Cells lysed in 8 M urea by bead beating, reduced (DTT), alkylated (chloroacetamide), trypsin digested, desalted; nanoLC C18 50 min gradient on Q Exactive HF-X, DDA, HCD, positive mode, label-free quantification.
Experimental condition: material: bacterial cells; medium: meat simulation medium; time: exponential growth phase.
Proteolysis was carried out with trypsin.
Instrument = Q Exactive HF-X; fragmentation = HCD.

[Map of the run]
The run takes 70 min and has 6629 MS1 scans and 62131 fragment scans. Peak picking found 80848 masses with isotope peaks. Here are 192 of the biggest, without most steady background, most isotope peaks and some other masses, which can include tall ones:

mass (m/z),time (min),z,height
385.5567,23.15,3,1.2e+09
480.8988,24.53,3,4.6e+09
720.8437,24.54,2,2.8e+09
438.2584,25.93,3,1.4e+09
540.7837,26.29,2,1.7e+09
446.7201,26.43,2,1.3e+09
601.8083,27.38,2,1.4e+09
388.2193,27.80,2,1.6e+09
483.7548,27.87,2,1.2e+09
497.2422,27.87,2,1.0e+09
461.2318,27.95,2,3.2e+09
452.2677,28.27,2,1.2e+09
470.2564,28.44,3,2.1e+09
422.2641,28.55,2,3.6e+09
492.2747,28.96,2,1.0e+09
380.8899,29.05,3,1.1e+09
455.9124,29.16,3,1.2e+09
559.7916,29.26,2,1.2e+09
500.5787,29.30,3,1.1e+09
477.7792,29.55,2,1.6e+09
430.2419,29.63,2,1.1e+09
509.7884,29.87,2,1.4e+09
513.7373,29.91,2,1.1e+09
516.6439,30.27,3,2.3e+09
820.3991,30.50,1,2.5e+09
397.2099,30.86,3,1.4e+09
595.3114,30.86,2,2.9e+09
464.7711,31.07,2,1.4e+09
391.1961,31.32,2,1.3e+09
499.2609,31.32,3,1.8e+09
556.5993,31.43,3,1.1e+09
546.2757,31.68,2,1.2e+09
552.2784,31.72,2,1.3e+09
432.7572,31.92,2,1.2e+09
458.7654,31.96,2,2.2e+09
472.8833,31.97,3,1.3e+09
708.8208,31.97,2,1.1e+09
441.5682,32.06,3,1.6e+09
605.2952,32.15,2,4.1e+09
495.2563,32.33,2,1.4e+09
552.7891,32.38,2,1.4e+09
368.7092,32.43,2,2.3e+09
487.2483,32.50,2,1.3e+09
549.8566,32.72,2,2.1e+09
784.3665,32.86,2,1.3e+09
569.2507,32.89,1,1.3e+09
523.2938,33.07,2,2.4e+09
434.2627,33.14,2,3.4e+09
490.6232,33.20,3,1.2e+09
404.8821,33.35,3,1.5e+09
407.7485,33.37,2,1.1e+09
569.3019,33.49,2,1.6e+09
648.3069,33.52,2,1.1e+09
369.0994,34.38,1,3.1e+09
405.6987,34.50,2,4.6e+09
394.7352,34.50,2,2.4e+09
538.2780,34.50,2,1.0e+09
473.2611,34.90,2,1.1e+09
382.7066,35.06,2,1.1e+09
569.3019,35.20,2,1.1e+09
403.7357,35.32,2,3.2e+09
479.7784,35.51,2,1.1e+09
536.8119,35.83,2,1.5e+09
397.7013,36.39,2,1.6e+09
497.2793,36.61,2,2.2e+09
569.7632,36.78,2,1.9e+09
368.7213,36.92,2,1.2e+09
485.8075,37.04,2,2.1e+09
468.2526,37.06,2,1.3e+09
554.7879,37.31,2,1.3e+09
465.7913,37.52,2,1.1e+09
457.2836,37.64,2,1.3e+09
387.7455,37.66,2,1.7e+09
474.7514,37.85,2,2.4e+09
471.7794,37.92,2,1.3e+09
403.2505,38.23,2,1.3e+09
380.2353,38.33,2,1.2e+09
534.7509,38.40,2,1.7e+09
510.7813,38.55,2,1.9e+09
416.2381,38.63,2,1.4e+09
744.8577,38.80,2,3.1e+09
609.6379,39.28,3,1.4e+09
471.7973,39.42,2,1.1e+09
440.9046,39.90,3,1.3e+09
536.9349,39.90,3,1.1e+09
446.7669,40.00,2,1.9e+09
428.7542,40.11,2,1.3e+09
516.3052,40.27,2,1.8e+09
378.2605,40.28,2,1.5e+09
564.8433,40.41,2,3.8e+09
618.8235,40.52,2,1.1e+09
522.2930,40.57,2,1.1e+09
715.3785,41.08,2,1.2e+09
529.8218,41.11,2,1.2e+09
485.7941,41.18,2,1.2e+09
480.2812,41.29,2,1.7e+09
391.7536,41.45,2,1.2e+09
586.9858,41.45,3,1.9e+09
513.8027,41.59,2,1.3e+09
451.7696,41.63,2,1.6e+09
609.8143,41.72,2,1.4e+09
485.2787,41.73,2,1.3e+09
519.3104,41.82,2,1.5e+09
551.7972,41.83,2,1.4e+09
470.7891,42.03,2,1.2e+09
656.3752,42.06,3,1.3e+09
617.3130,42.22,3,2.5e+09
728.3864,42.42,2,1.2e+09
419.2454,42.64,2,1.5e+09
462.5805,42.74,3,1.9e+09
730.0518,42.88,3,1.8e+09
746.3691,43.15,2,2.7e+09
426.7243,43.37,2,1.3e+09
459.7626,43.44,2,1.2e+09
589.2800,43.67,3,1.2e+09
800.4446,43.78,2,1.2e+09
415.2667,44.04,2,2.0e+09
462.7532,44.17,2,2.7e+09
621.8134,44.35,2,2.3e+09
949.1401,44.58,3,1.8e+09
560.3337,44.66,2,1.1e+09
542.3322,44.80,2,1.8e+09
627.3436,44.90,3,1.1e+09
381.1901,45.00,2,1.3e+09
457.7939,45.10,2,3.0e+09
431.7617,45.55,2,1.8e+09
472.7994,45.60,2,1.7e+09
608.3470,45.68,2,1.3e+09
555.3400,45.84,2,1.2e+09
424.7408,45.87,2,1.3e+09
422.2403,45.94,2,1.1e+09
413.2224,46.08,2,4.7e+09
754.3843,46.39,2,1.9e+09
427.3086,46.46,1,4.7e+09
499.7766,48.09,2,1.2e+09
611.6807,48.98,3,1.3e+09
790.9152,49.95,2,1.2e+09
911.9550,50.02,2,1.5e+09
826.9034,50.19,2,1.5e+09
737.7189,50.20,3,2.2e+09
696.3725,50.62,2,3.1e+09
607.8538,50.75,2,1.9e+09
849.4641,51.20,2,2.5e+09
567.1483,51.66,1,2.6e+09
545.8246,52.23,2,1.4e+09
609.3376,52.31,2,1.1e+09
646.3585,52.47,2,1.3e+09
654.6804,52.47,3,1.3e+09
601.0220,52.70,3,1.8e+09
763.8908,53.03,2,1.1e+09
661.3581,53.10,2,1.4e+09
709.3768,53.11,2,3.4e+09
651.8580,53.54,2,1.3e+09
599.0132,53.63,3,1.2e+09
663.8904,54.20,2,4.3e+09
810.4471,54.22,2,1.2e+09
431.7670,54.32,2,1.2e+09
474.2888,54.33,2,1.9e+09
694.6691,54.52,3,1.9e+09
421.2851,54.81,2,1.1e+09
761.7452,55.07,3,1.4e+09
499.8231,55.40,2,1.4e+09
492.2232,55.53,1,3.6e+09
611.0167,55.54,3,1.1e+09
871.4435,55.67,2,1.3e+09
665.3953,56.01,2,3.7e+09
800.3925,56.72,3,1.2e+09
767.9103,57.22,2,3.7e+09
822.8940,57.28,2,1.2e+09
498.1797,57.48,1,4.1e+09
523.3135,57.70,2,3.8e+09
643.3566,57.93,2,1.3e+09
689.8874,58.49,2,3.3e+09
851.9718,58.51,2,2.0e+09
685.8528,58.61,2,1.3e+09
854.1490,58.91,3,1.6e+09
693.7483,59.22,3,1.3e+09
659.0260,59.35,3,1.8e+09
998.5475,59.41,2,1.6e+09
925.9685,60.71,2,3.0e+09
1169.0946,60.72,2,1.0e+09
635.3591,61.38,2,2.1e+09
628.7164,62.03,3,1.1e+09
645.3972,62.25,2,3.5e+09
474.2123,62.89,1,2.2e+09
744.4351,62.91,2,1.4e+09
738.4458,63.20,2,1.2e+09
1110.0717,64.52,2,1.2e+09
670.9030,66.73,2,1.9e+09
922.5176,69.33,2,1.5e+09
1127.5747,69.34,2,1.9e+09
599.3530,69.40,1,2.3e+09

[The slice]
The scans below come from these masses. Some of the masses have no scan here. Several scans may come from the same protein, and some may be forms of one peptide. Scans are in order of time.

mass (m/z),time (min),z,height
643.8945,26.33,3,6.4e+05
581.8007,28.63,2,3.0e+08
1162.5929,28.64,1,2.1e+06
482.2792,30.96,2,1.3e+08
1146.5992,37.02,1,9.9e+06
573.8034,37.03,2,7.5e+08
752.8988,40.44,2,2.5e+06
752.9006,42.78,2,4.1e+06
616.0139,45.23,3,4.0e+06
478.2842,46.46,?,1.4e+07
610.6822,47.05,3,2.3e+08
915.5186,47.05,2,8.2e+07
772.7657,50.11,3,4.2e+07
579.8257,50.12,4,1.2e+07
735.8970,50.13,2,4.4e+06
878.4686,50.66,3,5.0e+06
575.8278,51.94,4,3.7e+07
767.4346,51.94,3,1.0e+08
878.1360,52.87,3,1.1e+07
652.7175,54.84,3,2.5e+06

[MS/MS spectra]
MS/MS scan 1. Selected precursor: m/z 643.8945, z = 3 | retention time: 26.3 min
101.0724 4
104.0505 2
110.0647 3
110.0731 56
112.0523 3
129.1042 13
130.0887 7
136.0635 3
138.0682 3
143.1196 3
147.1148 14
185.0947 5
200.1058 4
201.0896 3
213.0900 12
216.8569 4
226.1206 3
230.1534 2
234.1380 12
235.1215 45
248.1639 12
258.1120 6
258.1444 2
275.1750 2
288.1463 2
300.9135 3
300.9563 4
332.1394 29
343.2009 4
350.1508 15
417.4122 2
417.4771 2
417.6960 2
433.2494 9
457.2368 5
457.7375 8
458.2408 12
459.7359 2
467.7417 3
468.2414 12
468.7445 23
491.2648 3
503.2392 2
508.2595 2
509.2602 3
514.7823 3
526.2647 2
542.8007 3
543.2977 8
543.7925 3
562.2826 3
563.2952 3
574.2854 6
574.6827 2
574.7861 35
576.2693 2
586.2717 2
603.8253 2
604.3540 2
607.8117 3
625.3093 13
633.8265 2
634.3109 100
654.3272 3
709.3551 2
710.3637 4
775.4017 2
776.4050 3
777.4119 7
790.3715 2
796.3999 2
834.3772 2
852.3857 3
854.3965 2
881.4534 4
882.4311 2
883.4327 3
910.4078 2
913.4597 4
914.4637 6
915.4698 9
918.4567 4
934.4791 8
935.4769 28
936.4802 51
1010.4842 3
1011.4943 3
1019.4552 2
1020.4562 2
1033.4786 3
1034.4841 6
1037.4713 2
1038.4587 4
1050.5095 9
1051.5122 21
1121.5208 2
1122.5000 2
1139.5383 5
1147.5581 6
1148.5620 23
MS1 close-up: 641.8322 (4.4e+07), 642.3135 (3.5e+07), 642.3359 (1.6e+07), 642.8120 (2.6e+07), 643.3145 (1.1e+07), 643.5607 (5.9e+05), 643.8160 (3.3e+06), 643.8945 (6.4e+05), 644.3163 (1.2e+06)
Peptide: unidentified

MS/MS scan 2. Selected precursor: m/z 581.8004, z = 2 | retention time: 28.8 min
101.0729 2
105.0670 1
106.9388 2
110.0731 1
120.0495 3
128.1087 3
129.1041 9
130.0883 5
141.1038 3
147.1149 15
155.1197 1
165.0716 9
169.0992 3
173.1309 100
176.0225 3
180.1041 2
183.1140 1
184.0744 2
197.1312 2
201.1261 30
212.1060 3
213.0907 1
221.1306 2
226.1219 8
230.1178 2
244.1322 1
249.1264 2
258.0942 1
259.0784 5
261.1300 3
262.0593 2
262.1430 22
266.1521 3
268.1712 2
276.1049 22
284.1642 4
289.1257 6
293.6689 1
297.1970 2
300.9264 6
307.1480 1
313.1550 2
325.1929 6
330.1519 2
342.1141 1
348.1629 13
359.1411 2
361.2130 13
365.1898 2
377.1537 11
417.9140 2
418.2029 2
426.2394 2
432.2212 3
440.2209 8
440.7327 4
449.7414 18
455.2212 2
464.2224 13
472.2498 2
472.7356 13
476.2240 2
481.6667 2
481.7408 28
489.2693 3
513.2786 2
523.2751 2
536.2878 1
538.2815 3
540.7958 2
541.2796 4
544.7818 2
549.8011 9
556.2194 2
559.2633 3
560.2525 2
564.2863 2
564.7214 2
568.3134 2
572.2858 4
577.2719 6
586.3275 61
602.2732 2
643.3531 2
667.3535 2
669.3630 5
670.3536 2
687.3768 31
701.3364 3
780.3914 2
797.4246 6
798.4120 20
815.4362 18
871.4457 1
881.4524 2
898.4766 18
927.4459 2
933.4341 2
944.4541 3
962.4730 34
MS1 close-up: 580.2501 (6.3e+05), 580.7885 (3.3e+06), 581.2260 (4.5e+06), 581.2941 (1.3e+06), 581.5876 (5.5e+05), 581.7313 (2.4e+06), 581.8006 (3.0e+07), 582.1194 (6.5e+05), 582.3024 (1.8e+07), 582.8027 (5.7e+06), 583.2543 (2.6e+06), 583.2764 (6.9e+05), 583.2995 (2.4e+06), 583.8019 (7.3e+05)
Peptide: SIM[Oxidation]QTPQVDK
Posterior probability: 99%
From: Large ribosomal subunit protein uL5 (rplE, A0AAW9KBD3)
Fragment assignments:
101.0729 imm. Q
129.1041 y1-H2O
130.0883 y1-NH3
147.1149 y1
173.1309 a2
183.1140 b2-H2O
201.1261 b2
212.1060 int. QT-H2O
226.1219 int. PQ
230.1178 int. QT
244.1322 y2-H2O
261.1300 int. IM[Oxidation]
262.1430 y2
276.1049 int. M[Oxidation]Q
284.1642 b3-CH4SO
293.6689 y5^2+
325.1929 int. PQV
330.1519 b3-H2O
348.1629 b3
359.1411 int. M[Oxidation]QT-H2O
361.2130 y3
377.1537 int. M[Oxidation]QT
426.2394 int. TPQV
440.2209 int. PQVD
449.7414 y8-CH4SO^2+
472.2498 y4-NH3
472.7356 y8-H2O^2+
476.2240 b4
481.7408 y8^2+
489.2693 y4
538.2815 y9^2+
549.8011 prec-CH4SO^2+
559.2633 b5-H2O
568.3134 y5-H2O
577.2719 b5
586.3275 y5
669.3630 y6-H2O
670.3536 y6-NH3
687.3768 y6
797.4246 y7-H2O
798.4120 y7-NH3
815.4362 y7
898.4766 y8-CH4SO
962.4730 y8

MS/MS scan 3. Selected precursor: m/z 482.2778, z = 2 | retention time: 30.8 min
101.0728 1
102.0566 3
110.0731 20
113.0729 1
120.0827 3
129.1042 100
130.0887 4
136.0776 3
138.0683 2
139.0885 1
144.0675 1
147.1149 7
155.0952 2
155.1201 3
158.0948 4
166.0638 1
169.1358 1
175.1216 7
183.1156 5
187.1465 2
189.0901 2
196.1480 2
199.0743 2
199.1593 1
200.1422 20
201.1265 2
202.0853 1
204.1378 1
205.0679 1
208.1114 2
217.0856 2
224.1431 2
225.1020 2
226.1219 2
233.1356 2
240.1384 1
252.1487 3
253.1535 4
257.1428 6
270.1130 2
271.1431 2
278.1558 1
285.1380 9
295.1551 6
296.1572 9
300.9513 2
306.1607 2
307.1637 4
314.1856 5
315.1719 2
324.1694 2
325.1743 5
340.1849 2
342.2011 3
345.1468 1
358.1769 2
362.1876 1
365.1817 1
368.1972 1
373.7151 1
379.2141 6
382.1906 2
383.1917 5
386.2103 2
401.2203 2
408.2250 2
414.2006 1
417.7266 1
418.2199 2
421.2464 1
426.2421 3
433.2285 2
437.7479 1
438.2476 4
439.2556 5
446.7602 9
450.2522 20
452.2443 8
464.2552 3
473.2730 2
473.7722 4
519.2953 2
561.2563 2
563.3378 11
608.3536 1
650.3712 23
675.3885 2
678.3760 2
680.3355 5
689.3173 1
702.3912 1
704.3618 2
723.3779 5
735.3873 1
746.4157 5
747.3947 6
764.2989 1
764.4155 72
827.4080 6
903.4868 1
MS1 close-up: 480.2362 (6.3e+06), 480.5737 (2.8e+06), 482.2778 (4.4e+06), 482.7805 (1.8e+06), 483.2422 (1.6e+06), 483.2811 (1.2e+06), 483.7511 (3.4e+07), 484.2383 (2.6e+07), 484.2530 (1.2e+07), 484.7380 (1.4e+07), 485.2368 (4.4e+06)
Peptide: AKNSIAGFR
Posterior probability: 99%
From: Large ribosomal subunit protein uL5 (rplE, A0AAW9KBD3)
Fragment assignments:
120.0827 imm. F
158.0948 y1-NH3
175.1216 y1
183.1156 b2-NH3
200.1422 b2
314.1856 b3
315.1719 int. NSI
362.1876 y3-NH3
379.2141 y3
386.2103 int. NSIA
401.2203 b4
433.2285 y4-NH3
438.2476 y8-NH3^2+
446.7602 y8^2+
450.2522 y4
473.2730 prec-H2O^2+
563.3378 y5
650.3712 y6
747.3947 y7-NH3
764.4155 y7
Apparently also in the isolation window: HFFEQEK, 2+, precursor 482.74. Ions: y1 147.1149, b2 285.1380, b4 561.2563, y5 680.3355, b5 689.3173, y6 827.4080

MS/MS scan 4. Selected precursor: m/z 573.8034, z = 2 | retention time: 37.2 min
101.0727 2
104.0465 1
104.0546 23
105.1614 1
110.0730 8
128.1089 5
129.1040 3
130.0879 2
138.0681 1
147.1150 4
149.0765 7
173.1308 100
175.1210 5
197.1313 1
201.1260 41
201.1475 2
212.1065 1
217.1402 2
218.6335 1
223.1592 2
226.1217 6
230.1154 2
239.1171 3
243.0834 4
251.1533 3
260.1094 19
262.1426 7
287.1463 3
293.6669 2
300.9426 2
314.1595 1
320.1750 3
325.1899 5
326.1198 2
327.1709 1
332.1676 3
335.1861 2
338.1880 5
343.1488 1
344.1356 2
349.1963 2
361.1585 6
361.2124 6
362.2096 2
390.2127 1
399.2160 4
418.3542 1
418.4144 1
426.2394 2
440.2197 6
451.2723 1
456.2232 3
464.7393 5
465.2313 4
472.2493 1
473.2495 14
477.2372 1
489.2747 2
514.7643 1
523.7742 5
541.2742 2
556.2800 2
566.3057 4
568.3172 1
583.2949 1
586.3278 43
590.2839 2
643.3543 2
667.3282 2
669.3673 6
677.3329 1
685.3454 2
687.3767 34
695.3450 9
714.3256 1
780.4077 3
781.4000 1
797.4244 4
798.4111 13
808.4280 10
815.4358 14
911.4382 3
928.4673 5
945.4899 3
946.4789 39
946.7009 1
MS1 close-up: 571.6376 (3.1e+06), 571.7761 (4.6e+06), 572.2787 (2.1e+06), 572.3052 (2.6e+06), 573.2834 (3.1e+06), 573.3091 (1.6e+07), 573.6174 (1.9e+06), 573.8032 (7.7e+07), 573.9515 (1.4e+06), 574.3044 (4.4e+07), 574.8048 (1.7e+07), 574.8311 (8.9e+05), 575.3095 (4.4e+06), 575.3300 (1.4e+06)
Relative to scan 2, this peptide measures about 15.99 Da lighter. The peaks in common include that scan's y1, y2, y3, y4, y5, y5^2+, y6 and y7. Shifted by that mass: scan 2's b3 to 332.1676, y8 to 946.4789.
Peptide: SIMQTPQVDK
Posterior probability: 99%
From: Large ribosomal subunit protein uL5 (rplE, A0AAW9KBD3)
Fragment assignments:
101.0727 imm. Q
104.0546 imm. M
129.1040 y1-H2O
130.0879 y1-NH3
147.1150 y1
173.1308 a2
201.1260 b2
212.1065 int. QT-H2O
226.1217 int. PQ
230.1154 int. QT
260.1094 int. MQ
262.1426 y2
293.6669 y5^2+
314.1595 b3-H2O
325.1899 int. PQV
327.1709 int. QTP
332.1676 b3
335.1861 y6-H2O^2+
343.1488 int. MQT-H2O
361.1585 int. MQT
361.2124 y3
399.2160 y7-H2O^2+
426.2394 int. TPQV
440.2197 int. PQVD
464.7393 y8-H2O^2+
465.2313 y8-NH3^2+
472.2493 y4-NH3
489.2747 y4
568.3172 y5-H2O
586.3278 y5
669.3673 y6-H2O
687.3767 y6
797.4244 y7-H2O
798.4111 y7-NH3
815.4358 y7
928.4673 y8-H2O
946.4789 y8

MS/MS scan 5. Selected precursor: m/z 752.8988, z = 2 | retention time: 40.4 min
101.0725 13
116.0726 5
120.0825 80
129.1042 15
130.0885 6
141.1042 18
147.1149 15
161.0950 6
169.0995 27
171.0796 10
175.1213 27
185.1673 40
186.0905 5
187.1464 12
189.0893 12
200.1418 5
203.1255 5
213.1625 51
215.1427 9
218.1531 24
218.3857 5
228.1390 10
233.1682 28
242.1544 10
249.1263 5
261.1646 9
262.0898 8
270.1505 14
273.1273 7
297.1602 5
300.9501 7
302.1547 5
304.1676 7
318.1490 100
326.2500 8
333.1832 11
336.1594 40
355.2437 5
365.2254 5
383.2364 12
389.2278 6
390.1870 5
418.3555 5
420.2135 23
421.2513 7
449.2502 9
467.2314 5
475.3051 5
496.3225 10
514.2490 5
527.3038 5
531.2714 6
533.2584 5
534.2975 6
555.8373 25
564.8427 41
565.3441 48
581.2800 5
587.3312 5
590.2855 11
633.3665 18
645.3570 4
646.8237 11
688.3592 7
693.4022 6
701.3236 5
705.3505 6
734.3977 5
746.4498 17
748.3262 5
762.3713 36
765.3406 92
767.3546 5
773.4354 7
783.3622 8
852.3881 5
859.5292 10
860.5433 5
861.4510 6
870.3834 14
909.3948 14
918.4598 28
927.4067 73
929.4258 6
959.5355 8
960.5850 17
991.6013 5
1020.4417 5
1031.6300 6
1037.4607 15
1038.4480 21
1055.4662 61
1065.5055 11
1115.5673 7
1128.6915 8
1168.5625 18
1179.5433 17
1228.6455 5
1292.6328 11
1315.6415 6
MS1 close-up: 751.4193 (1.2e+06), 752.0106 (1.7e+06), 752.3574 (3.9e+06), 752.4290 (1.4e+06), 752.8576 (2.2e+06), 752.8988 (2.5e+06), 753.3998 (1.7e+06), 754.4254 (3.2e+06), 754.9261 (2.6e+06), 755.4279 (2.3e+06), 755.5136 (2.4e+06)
Peptide: IVINM[Oxidation]GVGDAVSN[Deamidated]AK
Posterior probability: 99%
From: Large ribosomal subunit protein uL5 (rplE, A0AAW9KBD3)
Fragment assignments:
129.1042 y1-H2O
130.0885 y1-NH3
147.1149 y1
185.1673 a2
200.1418 y2-H2O
213.1625 b2
218.1531 y2
326.2500 b3
333.1832 y3
420.2135 y4
533.2584 y11^2+
581.2800 y12-H2O^2+
587.3312 b5
590.2855 y12^2+
646.8237 y13^2+
705.3505 y7
762.3713 y8
861.4510 y9
918.4598 y10
1065.5055 y11
1179.5433 y12
1292.6328 y13

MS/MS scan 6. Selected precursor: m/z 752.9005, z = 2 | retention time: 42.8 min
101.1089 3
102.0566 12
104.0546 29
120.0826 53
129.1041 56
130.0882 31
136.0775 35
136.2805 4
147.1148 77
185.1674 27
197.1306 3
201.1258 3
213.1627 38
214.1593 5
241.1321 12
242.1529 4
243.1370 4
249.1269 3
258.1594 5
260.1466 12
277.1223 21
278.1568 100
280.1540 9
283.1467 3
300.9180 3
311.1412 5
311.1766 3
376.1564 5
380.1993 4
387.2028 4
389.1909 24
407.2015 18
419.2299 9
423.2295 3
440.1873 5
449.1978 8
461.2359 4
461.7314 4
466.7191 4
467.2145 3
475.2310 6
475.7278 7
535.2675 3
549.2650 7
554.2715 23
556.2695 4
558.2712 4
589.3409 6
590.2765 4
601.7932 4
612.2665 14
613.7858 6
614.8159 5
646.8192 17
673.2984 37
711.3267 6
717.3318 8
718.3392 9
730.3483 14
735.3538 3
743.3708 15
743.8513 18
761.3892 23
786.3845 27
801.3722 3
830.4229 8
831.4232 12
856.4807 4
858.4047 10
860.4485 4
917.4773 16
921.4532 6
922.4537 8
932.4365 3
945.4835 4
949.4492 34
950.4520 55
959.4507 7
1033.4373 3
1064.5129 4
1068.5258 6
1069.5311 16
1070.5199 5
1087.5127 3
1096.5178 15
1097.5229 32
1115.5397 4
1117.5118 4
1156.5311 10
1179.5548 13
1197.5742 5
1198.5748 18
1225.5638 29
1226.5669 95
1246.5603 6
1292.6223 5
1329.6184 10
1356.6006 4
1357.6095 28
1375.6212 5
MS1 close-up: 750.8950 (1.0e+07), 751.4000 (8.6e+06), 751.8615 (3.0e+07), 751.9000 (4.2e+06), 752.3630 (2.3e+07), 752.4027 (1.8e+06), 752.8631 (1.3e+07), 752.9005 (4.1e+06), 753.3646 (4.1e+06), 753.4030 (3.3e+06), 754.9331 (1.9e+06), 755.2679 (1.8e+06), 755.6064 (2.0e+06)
Same precursor as scan 5, but 2 min later. A modification may sit on another residue here, which would move the fragments between the two sites. Shared peaks include scan 5's b2, y1, y12, y12^2+, y13 and y13^2+.
Peptide: IVIN[Deamidated]M[Oxidation]GVGDAVSNAK
Posterior probability: 99%
From: Large ribosomal subunit protein uL5 (rplE, A0AAW9KBD3)
Fragment assignments:
101.1089 imm. K
104.0546 imm. M
129.1041 y1-H2O
130.0882 y1-NH3
147.1148 y1
185.1674 a2
201.1258 y2-NH3
213.1627 b2
376.1564 int. IN[Deamidated]M[Oxidation]
419.2299 y4
475.2310 int. VIN[Deamidated]M[Oxidation]
589.3409 y6
590.2765 y12^2+
614.8159 y13-CH4SO^2+
646.8192 y13^2+
743.3708 y8-H2O
761.3892 y8
917.4773 y10
1064.5129 y11
1069.5311 b11-NH3
1115.5397 y12-CH4SO
1179.5548 y12
1292.6223 y13

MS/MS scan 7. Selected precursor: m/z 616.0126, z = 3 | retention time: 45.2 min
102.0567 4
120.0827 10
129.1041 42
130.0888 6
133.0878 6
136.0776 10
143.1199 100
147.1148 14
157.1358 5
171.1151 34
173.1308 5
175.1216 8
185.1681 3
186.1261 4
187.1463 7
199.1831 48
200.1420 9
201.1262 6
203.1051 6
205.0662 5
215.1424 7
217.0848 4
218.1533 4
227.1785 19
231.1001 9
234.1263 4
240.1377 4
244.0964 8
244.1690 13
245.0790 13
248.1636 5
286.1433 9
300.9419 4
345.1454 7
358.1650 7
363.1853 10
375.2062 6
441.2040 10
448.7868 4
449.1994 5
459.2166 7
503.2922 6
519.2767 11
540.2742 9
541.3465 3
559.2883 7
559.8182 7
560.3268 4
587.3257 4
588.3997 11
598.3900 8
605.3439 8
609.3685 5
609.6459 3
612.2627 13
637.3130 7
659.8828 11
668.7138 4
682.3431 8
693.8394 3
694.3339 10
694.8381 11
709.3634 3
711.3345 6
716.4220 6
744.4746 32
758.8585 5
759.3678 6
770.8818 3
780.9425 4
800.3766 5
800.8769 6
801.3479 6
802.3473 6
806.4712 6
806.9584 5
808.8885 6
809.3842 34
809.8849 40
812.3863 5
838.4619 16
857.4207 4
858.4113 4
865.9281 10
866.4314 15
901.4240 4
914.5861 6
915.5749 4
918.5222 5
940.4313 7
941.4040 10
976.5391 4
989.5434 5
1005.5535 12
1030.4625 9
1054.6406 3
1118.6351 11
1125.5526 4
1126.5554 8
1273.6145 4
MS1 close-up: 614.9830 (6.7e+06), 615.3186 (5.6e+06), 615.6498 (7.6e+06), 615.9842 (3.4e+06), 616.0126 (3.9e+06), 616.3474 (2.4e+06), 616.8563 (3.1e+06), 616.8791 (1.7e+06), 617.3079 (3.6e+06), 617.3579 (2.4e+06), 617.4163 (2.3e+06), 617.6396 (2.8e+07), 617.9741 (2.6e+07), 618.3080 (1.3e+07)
Peptide: AVDELTVISGQKPM[Oxidation]ITK
Posterior probability: 99%
From: Large ribosomal subunit protein uL5 (rplE, A0AAW9KBD3)
Fragment assignments:
102.0567 imm. E
129.1041 y1-H2O
130.0888 y1-NH3
143.1199 a2
147.1148 y1
171.1151 b2
248.1636 y2
286.1433 b3
358.1650 int. DEL
459.2166 int. DELT
559.8182 y10^2+
587.3257 y5-H2O
605.3439 y5
659.8828 y12^2+
716.4220 y13^2+
780.9425 y14^2+
838.4619 y15^2+
918.5222 y8
1005.5535 y9
1054.6406 y10-CH4SO
1118.6351 y10

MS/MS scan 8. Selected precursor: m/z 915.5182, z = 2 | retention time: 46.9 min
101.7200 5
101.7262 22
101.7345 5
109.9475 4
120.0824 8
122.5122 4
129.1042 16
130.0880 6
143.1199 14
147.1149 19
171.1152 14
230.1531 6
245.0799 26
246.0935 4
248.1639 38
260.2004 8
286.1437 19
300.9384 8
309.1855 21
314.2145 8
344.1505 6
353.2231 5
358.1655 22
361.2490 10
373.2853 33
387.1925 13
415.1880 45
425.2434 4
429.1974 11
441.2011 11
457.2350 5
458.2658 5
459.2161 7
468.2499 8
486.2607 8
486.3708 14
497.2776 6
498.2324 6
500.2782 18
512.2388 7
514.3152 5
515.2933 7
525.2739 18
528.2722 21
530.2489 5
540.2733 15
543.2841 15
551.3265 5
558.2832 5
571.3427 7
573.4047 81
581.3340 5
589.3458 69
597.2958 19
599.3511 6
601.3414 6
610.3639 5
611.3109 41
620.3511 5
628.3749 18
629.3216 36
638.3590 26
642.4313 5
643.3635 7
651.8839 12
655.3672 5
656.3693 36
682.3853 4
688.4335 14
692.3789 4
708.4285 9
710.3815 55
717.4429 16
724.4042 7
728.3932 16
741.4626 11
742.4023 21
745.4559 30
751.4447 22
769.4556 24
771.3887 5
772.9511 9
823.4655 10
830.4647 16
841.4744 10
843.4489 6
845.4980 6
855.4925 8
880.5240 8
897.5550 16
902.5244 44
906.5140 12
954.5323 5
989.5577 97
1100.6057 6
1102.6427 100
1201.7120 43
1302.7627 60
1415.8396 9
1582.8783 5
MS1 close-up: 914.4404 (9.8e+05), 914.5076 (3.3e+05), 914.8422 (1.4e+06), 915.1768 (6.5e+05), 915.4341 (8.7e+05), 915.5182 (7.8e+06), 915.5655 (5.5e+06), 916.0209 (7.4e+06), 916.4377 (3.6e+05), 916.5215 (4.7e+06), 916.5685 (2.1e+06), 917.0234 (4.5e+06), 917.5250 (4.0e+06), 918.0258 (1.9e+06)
Relative to scan 7, this peptide measures about 15.99 Da lighter. Shared peaks include that scan's b2, b3, y1 and y2. Shifted by that mass, divided by the ion's charge: scan 7's y5 to 589.3458, y8 to 902.5244, y9 to 989.5577, y10 to 1102.6427, y12^2+ to 651.8839.
Peptide: AVDELTVISGQKPMITK
Posterior probability: 99%
From: Large ribosomal subunit protein uL5 (rplE, A0AAW9KBD3)
Fragment assignments:
129.1042 y1-H2O
130.0880 y1-NH3
143.1199 a2
147.1149 y1
171.1152 b2
230.1531 y2-H2O
245.0799 int. DE
248.1639 y2
286.1437 b3
314.2145 int. LTV
344.1505 int. VDE
358.1655 int. DEL
361.2490 y3
387.1925 a4
415.1880 b4
457.2350 int. VDEL
459.2161 int. DELT
500.2782 a5
528.2722 b5
589.3458 y5
611.3109 b6-H2O
629.3216 b6
651.8839 y12^2+
708.4285 y13^2+
710.3815 b7-H2O
717.4429 y6
728.3932 b7
772.9511 y14^2+
823.4655 b8-H2O
830.4647 y15^2+
841.4744 b8
845.4980 y7
902.5244 y8
906.5140 prec-H2O^2+
989.5577 y9
1102.6427 y10
1201.7120 y11
1302.7627 y12
1415.8396 y13
1582.8783 b15

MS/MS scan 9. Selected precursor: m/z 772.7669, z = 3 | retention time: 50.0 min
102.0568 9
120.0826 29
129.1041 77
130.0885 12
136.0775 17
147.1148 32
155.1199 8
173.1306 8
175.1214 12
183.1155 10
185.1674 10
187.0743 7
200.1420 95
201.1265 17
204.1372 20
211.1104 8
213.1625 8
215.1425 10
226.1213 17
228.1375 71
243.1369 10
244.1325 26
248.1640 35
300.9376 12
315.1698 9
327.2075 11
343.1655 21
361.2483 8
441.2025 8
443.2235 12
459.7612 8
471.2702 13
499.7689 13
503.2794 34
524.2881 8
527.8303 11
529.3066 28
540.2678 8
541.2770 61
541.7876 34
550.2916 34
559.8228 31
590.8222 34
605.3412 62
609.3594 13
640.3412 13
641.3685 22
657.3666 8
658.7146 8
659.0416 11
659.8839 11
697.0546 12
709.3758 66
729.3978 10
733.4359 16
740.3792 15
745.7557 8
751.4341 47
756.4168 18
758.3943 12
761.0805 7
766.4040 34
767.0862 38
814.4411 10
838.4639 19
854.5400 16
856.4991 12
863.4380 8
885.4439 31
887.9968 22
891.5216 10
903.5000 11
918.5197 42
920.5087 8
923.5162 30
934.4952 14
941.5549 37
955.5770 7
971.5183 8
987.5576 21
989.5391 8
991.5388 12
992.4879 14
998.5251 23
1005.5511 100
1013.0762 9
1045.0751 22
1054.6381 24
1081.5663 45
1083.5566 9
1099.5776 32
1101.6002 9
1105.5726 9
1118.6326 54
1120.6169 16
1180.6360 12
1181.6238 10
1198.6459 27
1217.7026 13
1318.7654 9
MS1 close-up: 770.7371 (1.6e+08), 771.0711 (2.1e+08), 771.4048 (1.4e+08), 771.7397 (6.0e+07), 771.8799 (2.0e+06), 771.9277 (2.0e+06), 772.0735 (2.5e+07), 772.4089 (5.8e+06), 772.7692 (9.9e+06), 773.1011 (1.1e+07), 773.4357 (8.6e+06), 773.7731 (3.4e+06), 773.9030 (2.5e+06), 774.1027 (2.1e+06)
Compared with scan 7, this peptide measures about 470.26 Da heavier. Recurring here: that scan's y2, y5, y8, y9, y10, y10^2+, y12^2+ and y15^2+. Shifted by that mass: that scan's b2 to 641.3685 (b6 here).
Peptide: NLDKAVDELTVISGQKPM[Oxidation]ITK
Posterior probability: 99%
From: Large ribosomal subunit protein uL5 (rplE, A0AAW9KBD3)
Fragment assignments:
102.0568 imm. E
129.1041 y1-H2O
130.0885 y1-NH3
147.1148 y1
173.1306 int. TV-CO
183.1155 int. TV-H2O
185.1674 int. VI-CO
200.1420 a2
201.1265 int. TV
211.1104 b2-NH3
213.1625 int. VI
215.1425 int. LT
228.1375 b2
243.1369 int. EL
244.1325 int. DK
248.1640 y2
315.1698 a3
343.1655 b3
361.2483 y3
443.2235 b8^2+
459.7612 y8^2+
499.7689 b9^2+
503.2794 y9^2+
524.2881 b5-H2O
550.2916 b10^2+
559.8228 y10^2+
590.8222 b11-H2O^2+
605.3412 y5
609.3594 y11^2+
641.3685 b6
658.7146 y18^3+
659.8839 y12^2+
697.0546 y19^3+
733.4359 y6
751.4341 prec-CH4SO^3+
767.0862 prec-NH3^3+
838.4639 y15^2+
885.4439 b8
887.9968 y16^2+
918.5197 y8
923.5162 y17^2+
941.5549 y9-CH4SO
987.5576 y18^2+
998.5251 b9
1005.5511 y9
1013.0762 y19-CH4SO^2+
1045.0751 y19^2+
1054.6381 y10-CH4SO
1081.5663 b10-H2O
1099.5776 b10
1118.6326 y10
1180.6360 b11-H2O
1181.6238 b11-NH3
1198.6459 b11
1217.7026 y11
1318.7654 y12

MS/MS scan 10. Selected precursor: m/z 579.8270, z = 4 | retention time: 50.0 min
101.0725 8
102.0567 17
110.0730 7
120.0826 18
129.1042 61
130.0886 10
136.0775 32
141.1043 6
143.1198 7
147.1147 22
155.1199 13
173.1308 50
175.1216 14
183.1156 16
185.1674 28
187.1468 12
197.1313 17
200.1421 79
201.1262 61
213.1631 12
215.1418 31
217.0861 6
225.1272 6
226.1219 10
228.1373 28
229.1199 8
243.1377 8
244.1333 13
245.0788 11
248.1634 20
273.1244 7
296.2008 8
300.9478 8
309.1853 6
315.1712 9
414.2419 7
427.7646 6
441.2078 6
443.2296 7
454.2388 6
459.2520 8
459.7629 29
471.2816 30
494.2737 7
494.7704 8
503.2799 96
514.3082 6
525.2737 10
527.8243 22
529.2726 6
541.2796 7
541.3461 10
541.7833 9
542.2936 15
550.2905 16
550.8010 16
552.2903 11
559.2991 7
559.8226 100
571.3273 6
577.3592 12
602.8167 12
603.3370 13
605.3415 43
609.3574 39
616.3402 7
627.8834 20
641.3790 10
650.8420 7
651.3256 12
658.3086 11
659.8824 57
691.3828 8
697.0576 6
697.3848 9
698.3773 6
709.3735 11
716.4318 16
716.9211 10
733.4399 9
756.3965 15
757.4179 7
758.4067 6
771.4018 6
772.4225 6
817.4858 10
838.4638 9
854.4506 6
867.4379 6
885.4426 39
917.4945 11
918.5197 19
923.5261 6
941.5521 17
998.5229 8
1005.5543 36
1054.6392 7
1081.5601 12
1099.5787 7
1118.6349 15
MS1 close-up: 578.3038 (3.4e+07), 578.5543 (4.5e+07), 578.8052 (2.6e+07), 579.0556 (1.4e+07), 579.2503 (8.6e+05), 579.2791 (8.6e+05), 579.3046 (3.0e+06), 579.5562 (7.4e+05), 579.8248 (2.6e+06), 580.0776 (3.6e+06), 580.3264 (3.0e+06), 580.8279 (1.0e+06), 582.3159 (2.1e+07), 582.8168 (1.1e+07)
The same neutral mass as scan 9, at another charge and at about the same time. Shared peaks include scan 9's y9, y9^2+, y10, y10^2+, y11^2+, y12^2+, y15^2+ and y19^3+.
Peptide: NLDKAVDELTVISGQKPM[Oxidation]ITK
Posterior probability: 99%
From: Large ribosomal subunit protein uL5 (rplE, A0AAW9KBD3)
Fragment assignments:
101.0725 imm. Q
102.0567 imm. E
129.1042 y1-H2O
130.0886 y1-NH3
147.1147 y1
173.1308 int. TV-CO
183.1156 int. TV-H2O
185.1674 int. VI-CO
187.1468 int. LT-CO
197.1313 int. LT-H2O
200.1421 a2
201.1262 int. TV
213.1631 int. VI
215.1418 int. LT
217.0861 int. DE-CO
225.1272 int. EL-H2O
228.1373 b2
229.1199 int. LD
243.1377 int. EL
244.1333 int. DK
245.0788 int. DE
248.1634 y2
273.1244 int. SGQ
315.1712 a3
414.2419 int. DKAV
427.7646 y8-CH4SO^2+
443.2296 b8^2+
454.2388 b4-NH3
459.7629 y8^2+
471.2816 y9-CH4SO^2+
494.2737 y9-H2O^2+
494.7704 y9-NH3^2+
503.2799 y9^2+
514.3082 a5
525.2737 b5-NH3
527.8243 y10-CH4SO^2+
541.7833 b10-NH3^2+
542.2936 b5
550.2905 b10^2+
559.8226 y10^2+
577.3592 y11-CH4SO^2+
605.3415 y5
609.3574 y11^2+
627.8834 y12-CH4SO^2+
659.8824 y12^2+
697.0576 y19^3+
716.4318 y13^2+
733.4399 y6
756.3965 b7
838.4638 y15^2+
867.4379 b8-H2O
885.4426 b8
918.5197 y8
941.5521 y9-CH4SO
998.5229 b9
1005.5543 y9
1054.6392 y10-CH4SO
1081.5601 b10-H2O
1099.5787 b10
1118.6349 y10

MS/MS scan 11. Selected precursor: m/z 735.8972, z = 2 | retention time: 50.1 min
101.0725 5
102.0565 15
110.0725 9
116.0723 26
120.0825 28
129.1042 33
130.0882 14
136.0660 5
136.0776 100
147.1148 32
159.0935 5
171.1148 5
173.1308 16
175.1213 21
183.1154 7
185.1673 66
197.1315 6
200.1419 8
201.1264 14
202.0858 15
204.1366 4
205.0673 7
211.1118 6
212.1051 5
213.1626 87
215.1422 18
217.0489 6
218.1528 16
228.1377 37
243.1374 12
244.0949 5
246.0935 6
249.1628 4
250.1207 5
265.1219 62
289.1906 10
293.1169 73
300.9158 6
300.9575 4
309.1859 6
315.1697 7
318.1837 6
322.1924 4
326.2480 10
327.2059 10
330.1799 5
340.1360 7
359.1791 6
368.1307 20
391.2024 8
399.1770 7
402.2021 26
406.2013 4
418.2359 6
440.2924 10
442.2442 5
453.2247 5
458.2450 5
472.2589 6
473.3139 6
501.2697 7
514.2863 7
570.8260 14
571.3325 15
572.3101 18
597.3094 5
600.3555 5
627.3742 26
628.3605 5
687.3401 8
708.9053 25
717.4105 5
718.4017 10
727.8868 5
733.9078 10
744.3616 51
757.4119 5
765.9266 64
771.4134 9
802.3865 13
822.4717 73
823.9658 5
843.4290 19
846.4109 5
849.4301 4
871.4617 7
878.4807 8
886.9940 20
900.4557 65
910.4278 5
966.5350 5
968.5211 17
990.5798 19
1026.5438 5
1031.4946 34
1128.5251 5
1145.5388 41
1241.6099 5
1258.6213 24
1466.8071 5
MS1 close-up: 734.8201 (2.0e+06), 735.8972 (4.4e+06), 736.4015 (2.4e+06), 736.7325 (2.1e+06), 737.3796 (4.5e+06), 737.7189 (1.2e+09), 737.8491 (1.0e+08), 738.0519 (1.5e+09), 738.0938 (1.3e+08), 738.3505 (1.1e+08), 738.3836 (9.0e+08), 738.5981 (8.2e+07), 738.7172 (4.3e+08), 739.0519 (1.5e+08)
Compared with scan 5, the neutral mass is about 34.00 Da lighter. Shared peaks include scan 5's b2, b3, y1 and y2. Shifted by that mass: scan 5's y11 to 1031.4946, y12 to 1145.5388, y13 to 1258.6213.
Peptide: IVINMGVGDAVSN[Ammonia-loss]AK
Posterior probability: 75%
From: Large ribosomal subunit protein uL5 (rplE, A0AAW9KBD3), if the peptide is right
Fragment assignments:
129.1042 y1-H2O
130.0882 y1-NH3
147.1148 y1
185.1673 a2
200.1419 y2-H2O
201.1264 y2-NH3
213.1626 b2
218.1528 y2
244.0949 int. GDA
315.1697 y3
326.2480 b3
327.2059 int. VIN
359.1791 int. INM
402.2021 y4
440.2924 b4
458.2450 int. VINM
501.2697 y5
571.3325 b5
572.3101 y6
628.3605 b6
687.3401 y7
744.3616 y8
843.4290 y9
900.4557 y10
1031.4946 y11
1145.5388 y12
1241.6099 y13-NH3
1258.6213 y13

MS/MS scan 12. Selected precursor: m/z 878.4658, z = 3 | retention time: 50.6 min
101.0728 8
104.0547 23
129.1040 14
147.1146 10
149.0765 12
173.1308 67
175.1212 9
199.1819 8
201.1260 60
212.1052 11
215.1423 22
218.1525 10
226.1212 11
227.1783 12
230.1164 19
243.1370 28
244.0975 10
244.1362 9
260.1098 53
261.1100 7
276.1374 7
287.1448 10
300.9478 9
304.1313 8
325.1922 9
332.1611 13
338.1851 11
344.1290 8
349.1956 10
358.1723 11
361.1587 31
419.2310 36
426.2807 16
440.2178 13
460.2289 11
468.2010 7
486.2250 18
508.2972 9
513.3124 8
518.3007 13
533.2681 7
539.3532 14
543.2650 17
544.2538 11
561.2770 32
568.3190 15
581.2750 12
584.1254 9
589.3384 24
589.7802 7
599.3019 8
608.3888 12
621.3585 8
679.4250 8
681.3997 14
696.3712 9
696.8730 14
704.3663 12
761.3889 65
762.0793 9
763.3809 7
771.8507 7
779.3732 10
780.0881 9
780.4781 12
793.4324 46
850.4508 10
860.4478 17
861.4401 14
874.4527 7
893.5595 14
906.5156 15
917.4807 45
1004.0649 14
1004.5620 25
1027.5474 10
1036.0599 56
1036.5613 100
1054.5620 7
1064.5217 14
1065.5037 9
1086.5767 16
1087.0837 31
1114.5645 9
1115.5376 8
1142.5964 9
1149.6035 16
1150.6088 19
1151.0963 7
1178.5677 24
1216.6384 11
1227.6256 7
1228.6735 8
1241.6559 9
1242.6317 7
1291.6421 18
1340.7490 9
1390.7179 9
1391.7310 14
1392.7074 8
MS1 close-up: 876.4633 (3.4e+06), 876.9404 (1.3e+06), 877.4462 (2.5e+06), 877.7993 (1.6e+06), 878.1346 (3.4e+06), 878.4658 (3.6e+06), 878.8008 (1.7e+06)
Peptide: SIMQTPQVDKIVINM[Oxidation]GVGDAVSNAK via the M+2 peak
Posterior probability: 99%
From: Large ribosomal subunit protein uL5 (rplE, A0AAW9KBD3)
Fragment assignments:
101.0728 imm. Q
104.0547 imm. M
129.1040 y1-H2O
147.1146 y1
173.1308 a2
201.1260 b2
212.1052 int. QT-H2O
218.1525 y2
226.1212 int. PQ
230.1164 int. QT
244.0975 int. GDA
260.1098 int. MQ
325.1922 int. PQV
361.1587 int. MQT
419.2310 y4
440.2178 int. PQVD
460.2289 b4
518.3007 y5
543.2650 b5-H2O
544.2538 b5-NH3
561.2770 b5
568.3190 int. PQVDK
581.2750 y12-NH3^2+
589.3384 y6
589.7802 y12^2+
681.3997 int. PQVDKI
704.3663 y7
761.3889 y8
917.4807 y10
1004.0649 y20-CH4SO^2+
1004.5620 y20-CH4SO^2+ isotope
1027.5474 y20-NH3^2+
1036.0599 y20^2+
1036.5613 y20^2+ isotope
1064.5217 y11
1086.5767 y21^2+
1087.0837 y21^2+ isotope
1114.5645 y12-CH4SO
1150.6088 y22^2+
1178.5677 y12
1291.6421 y13
1340.7490 b12
1390.7179 y14
1391.7310 y14 isotope

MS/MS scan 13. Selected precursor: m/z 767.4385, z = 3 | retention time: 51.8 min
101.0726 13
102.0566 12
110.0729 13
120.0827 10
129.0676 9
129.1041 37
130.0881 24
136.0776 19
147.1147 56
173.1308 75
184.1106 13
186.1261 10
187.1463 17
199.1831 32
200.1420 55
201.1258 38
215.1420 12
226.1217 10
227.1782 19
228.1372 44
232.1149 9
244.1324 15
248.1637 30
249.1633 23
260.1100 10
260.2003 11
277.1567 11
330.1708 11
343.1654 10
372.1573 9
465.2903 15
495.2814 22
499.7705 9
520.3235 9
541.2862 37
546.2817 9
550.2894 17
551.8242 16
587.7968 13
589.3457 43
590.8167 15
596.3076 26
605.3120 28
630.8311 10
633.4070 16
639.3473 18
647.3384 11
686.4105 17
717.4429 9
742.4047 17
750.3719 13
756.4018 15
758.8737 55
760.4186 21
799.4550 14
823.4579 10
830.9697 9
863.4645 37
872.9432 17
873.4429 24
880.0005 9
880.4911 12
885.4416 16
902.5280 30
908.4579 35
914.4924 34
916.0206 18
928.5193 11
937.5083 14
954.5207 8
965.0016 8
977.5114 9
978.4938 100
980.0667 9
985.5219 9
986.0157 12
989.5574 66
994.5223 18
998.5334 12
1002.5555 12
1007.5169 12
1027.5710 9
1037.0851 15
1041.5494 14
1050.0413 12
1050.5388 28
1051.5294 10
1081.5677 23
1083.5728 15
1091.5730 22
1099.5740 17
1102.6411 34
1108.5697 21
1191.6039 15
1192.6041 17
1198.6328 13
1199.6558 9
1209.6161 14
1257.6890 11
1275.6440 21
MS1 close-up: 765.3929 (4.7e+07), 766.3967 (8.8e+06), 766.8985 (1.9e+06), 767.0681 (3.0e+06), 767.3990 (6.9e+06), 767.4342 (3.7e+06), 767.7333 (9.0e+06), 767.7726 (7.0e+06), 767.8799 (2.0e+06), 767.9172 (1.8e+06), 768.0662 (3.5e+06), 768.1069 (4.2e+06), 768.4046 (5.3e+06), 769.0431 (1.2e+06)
Against scan 9, this peptide measures about 15.99 Da lighter. The peaks in common include scan 9's b8, b9, b9^2+, b10, b10^2+, b11, y1 and y2. Shifted by that mass, divided by the ion's charge: that scan's y5 to 589.3457, y6 to 717.4429, y8 to 902.5280, y9 to 989.5574, y9^2+ to 495.2814.
Peptide: NLDKAVDELTVISGQKPMITK
Posterior probability: 90%
From: Large ribosomal subunit protein uL5 (rplE, A0AAW9KBD3)
Fragment assignments:
101.0726 imm. Q
102.0566 imm. E
129.1041 y1-H2O
130.0881 y1-NH3
147.1147 y1
200.1420 a2
228.1372 b2
248.1637 y2
343.1654 b3
495.2814 y9^2+
499.7705 b9^2+
541.2862 b10-H2O^2+
550.2894 b10^2+
551.8242 y10^2+
589.3457 y5
590.8167 b11-H2O^2+
717.4429 y6
756.4018 b7
880.0005 y16^2+
885.4416 b8
902.5280 y8
989.5574 y9
998.5334 b9
1037.0851 y19^2+
1081.5677 b10-H2O
1099.5740 b10
1102.6411 y10
1198.6328 b11

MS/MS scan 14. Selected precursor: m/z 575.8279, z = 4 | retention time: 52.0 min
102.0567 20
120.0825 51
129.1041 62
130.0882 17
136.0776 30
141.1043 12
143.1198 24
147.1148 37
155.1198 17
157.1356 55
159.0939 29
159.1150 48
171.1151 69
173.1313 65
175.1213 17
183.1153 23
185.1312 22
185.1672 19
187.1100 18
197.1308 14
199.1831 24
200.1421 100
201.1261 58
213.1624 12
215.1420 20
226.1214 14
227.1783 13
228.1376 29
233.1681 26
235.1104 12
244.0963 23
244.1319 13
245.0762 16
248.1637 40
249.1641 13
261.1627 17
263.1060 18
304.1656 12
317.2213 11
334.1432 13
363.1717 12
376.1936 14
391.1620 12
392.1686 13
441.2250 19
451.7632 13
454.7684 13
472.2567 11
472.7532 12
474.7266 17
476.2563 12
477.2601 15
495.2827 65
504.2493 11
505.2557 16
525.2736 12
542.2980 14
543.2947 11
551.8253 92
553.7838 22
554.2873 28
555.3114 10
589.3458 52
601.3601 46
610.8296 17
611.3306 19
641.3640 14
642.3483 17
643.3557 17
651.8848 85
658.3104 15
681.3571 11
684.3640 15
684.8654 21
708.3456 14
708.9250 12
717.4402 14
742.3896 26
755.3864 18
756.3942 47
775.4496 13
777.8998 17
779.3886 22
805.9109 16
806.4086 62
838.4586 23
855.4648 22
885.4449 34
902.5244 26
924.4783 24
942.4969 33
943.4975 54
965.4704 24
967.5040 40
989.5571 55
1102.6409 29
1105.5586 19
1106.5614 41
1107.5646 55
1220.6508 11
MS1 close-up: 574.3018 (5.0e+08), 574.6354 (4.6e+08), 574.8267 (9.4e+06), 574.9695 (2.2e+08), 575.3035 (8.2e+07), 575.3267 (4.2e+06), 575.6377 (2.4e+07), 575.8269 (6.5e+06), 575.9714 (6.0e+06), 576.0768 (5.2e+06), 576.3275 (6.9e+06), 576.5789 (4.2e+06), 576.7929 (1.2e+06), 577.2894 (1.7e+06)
Same neutral mass as scan 13, at another charge and at about the same time. Shared peaks include scan 13's y2, y5, y6, y8, y9, y9^2+, y10 and y10^2+.
Peptide: NLDKAVDELTVISGQKPMITK
Posterior probability: 99%
From: Large ribosomal subunit protein uL5 (rplE, A0AAW9KBD3)
Fragment assignments:
102.0567 imm. E
129.1041 y1-H2O
130.0882 y1-NH3
147.1148 y1
200.1421 a2
228.1376 b2
248.1637 y2
451.7632 y8^2+
495.2827 y9^2+
525.2736 b5-NH3
542.2980 b5
551.8253 y10^2+
589.3458 y5
601.3601 y11^2+
641.3640 b6
651.8848 y12^2+
717.4402 y6
756.3942 b7
885.4449 b8
902.5244 y8
989.5571 y9
1102.6409 y10

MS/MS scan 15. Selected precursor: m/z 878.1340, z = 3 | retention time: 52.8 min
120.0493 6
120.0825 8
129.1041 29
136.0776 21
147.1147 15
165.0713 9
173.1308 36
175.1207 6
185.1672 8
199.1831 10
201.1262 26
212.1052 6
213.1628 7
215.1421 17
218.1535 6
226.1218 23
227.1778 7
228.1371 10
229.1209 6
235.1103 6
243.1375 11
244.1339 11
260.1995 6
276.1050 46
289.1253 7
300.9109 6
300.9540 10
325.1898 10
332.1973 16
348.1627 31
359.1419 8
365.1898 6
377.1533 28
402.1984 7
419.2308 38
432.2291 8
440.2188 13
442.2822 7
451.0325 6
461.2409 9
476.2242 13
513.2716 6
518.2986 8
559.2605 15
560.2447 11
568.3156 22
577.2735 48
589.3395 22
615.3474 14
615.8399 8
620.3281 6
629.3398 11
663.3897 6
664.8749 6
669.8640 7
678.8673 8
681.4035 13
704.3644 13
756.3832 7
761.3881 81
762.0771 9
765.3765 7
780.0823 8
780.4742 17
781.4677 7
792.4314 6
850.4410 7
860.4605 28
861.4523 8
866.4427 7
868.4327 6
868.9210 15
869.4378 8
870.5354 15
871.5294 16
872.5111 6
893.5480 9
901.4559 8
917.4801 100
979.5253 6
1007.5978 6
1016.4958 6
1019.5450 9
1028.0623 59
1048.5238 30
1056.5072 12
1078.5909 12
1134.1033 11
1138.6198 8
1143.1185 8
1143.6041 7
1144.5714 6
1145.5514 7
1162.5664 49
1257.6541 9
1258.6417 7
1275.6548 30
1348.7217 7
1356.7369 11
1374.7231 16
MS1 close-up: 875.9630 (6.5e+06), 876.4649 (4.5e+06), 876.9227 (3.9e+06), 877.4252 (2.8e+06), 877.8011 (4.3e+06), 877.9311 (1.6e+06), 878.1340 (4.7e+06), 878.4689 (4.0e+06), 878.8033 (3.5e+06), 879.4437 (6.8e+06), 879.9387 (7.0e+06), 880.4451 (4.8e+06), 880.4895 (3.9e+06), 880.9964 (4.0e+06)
Peptide: SIM[Oxidation]QTPQVDKIVINMGVGDAVSNAK via the M+1 peak
Posterior probability: 99%
From: Large ribosomal subunit protein uL5 (rplE, A0AAW9KBD3)
Fragment assignments:
129.1041 y1-H2O
147.1147 y1
173.1308 a2
185.1672 int. IV-CO
201.1262 b2
213.1628 int. IV
218.1535 y2
226.1218 int. PQ
228.1371 int. QV
244.1339 int. DK
276.1050 int. M[Oxidation]Q
325.1898 int. PQV
332.1973 y3
348.1627 b3
359.1419 int. M[Oxidation]QT-H2O
377.1533 int. M[Oxidation]QT
402.1984 y4-NH3
419.2308 y4
440.2188 int. PQVD
476.2242 b4
513.2716 b5-CH4SO
518.2986 y5
559.2605 b5-H2O
560.2447 b5-NH3
568.3156 int. PQVDK
577.2735 b5
589.3395 y6
620.3281 b11-H2O^2+
629.3398 b11^2+
669.8640 b12-H2O^2+
678.8673 b12^2+
681.4035 int. PQVDKI
704.3644 y7
761.3881 y8
762.0771 y22^3+
792.4314 b14^2+
860.4605 y9
901.4559 b8
917.4801 y10
979.5253 y19^2+
1016.4958 b9
1019.5450 y20-NH3^2+
1028.0623 y20^2+
1048.5238 y11
1078.5909 y21^2+
1134.1033 y22-NH3^2+
1144.5714 b10
1145.5514 y12-NH3
1162.5664 y12
1275.6548 y13
1356.7369 b12
1374.7231 y14

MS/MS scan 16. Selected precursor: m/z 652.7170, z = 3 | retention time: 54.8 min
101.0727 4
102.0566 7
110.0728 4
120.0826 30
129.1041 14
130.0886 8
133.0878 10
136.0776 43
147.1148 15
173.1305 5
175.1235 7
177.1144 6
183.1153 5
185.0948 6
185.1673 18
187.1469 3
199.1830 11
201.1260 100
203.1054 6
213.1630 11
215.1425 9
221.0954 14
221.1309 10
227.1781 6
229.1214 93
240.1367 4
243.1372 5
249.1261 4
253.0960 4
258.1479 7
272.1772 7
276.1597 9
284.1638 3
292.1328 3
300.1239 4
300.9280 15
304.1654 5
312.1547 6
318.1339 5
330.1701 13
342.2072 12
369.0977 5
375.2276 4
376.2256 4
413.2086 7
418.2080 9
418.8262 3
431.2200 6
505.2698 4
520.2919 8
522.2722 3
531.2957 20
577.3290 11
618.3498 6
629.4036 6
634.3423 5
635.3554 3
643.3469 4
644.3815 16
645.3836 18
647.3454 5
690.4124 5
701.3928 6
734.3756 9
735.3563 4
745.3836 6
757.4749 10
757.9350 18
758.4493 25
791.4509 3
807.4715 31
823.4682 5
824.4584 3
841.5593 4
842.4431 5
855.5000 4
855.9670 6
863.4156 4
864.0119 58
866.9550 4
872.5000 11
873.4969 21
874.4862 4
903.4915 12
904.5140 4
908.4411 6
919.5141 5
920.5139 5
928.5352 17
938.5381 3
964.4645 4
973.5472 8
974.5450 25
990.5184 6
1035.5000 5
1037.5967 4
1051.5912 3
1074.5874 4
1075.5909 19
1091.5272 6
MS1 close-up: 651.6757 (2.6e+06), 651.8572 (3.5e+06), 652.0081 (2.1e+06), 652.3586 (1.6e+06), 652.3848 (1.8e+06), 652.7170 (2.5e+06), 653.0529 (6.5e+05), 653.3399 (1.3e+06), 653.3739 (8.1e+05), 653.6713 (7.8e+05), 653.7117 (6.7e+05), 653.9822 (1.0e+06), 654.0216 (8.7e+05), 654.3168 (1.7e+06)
Peptide: no peptide assigned

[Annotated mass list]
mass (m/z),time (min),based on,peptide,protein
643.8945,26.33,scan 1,unknown,-
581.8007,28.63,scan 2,SIM[Oxidation]QTPQVDK,rplE
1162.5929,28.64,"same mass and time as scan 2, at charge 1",SIM[Oxidation]QTPQVDK,rplE
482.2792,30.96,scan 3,AKNSIAGFR,rplE
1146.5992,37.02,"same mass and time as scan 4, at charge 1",SIMQTPQVDK,rplE
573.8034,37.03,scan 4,SIMQTPQVDK,rplE
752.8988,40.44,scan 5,IVINM[Oxidation]GVGDAVSN[Deamidated]AK,rplE
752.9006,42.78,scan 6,IVIN[Deamidated]M[Oxidation]GVGDAVSNAK,rplE
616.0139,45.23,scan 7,AVDELTVISGQKPM[Oxidation]ITK,rplE
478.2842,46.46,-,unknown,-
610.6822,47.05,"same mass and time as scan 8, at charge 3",AVDELTVISGQKPMITK,rplE
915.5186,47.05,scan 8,AVDELTVISGQKPMITK,rplE
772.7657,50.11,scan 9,NLDKAVDELTVISGQKPM[Oxidation]ITK,rplE
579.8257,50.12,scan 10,NLDKAVDELTVISGQKPM[Oxidation]ITK,rplE
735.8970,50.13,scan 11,IVINMGVGDAVSN[Ammonia-loss]AK (uncertain),"rplE, if the peptide is right"
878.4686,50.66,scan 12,SIMQTPQVDKIVINM[Oxidation]GVGDAVSNAK via the M+2 peak,rplE
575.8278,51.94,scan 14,NLDKAVDELTVISGQKPMITK,rplE
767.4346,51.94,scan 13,NLDKAVDELTVISGQKPMITK,rplE
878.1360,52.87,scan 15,SIM[Oxidation]QTPQVDKIVINMGVGDAVSNAK via the M+1 peak,rplE
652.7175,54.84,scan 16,unknown,-

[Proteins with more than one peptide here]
- Scans 2, 3, 4, 5, 6, 7, 8, 9, 10, 12, 13, 14 and 15: 6 peptides of Large ribosomal subunit protein uL5 (rplE, A0AAW9KBD3). These scans cover residues 24-78 of its 179 residues. Scan 11 may belong here too.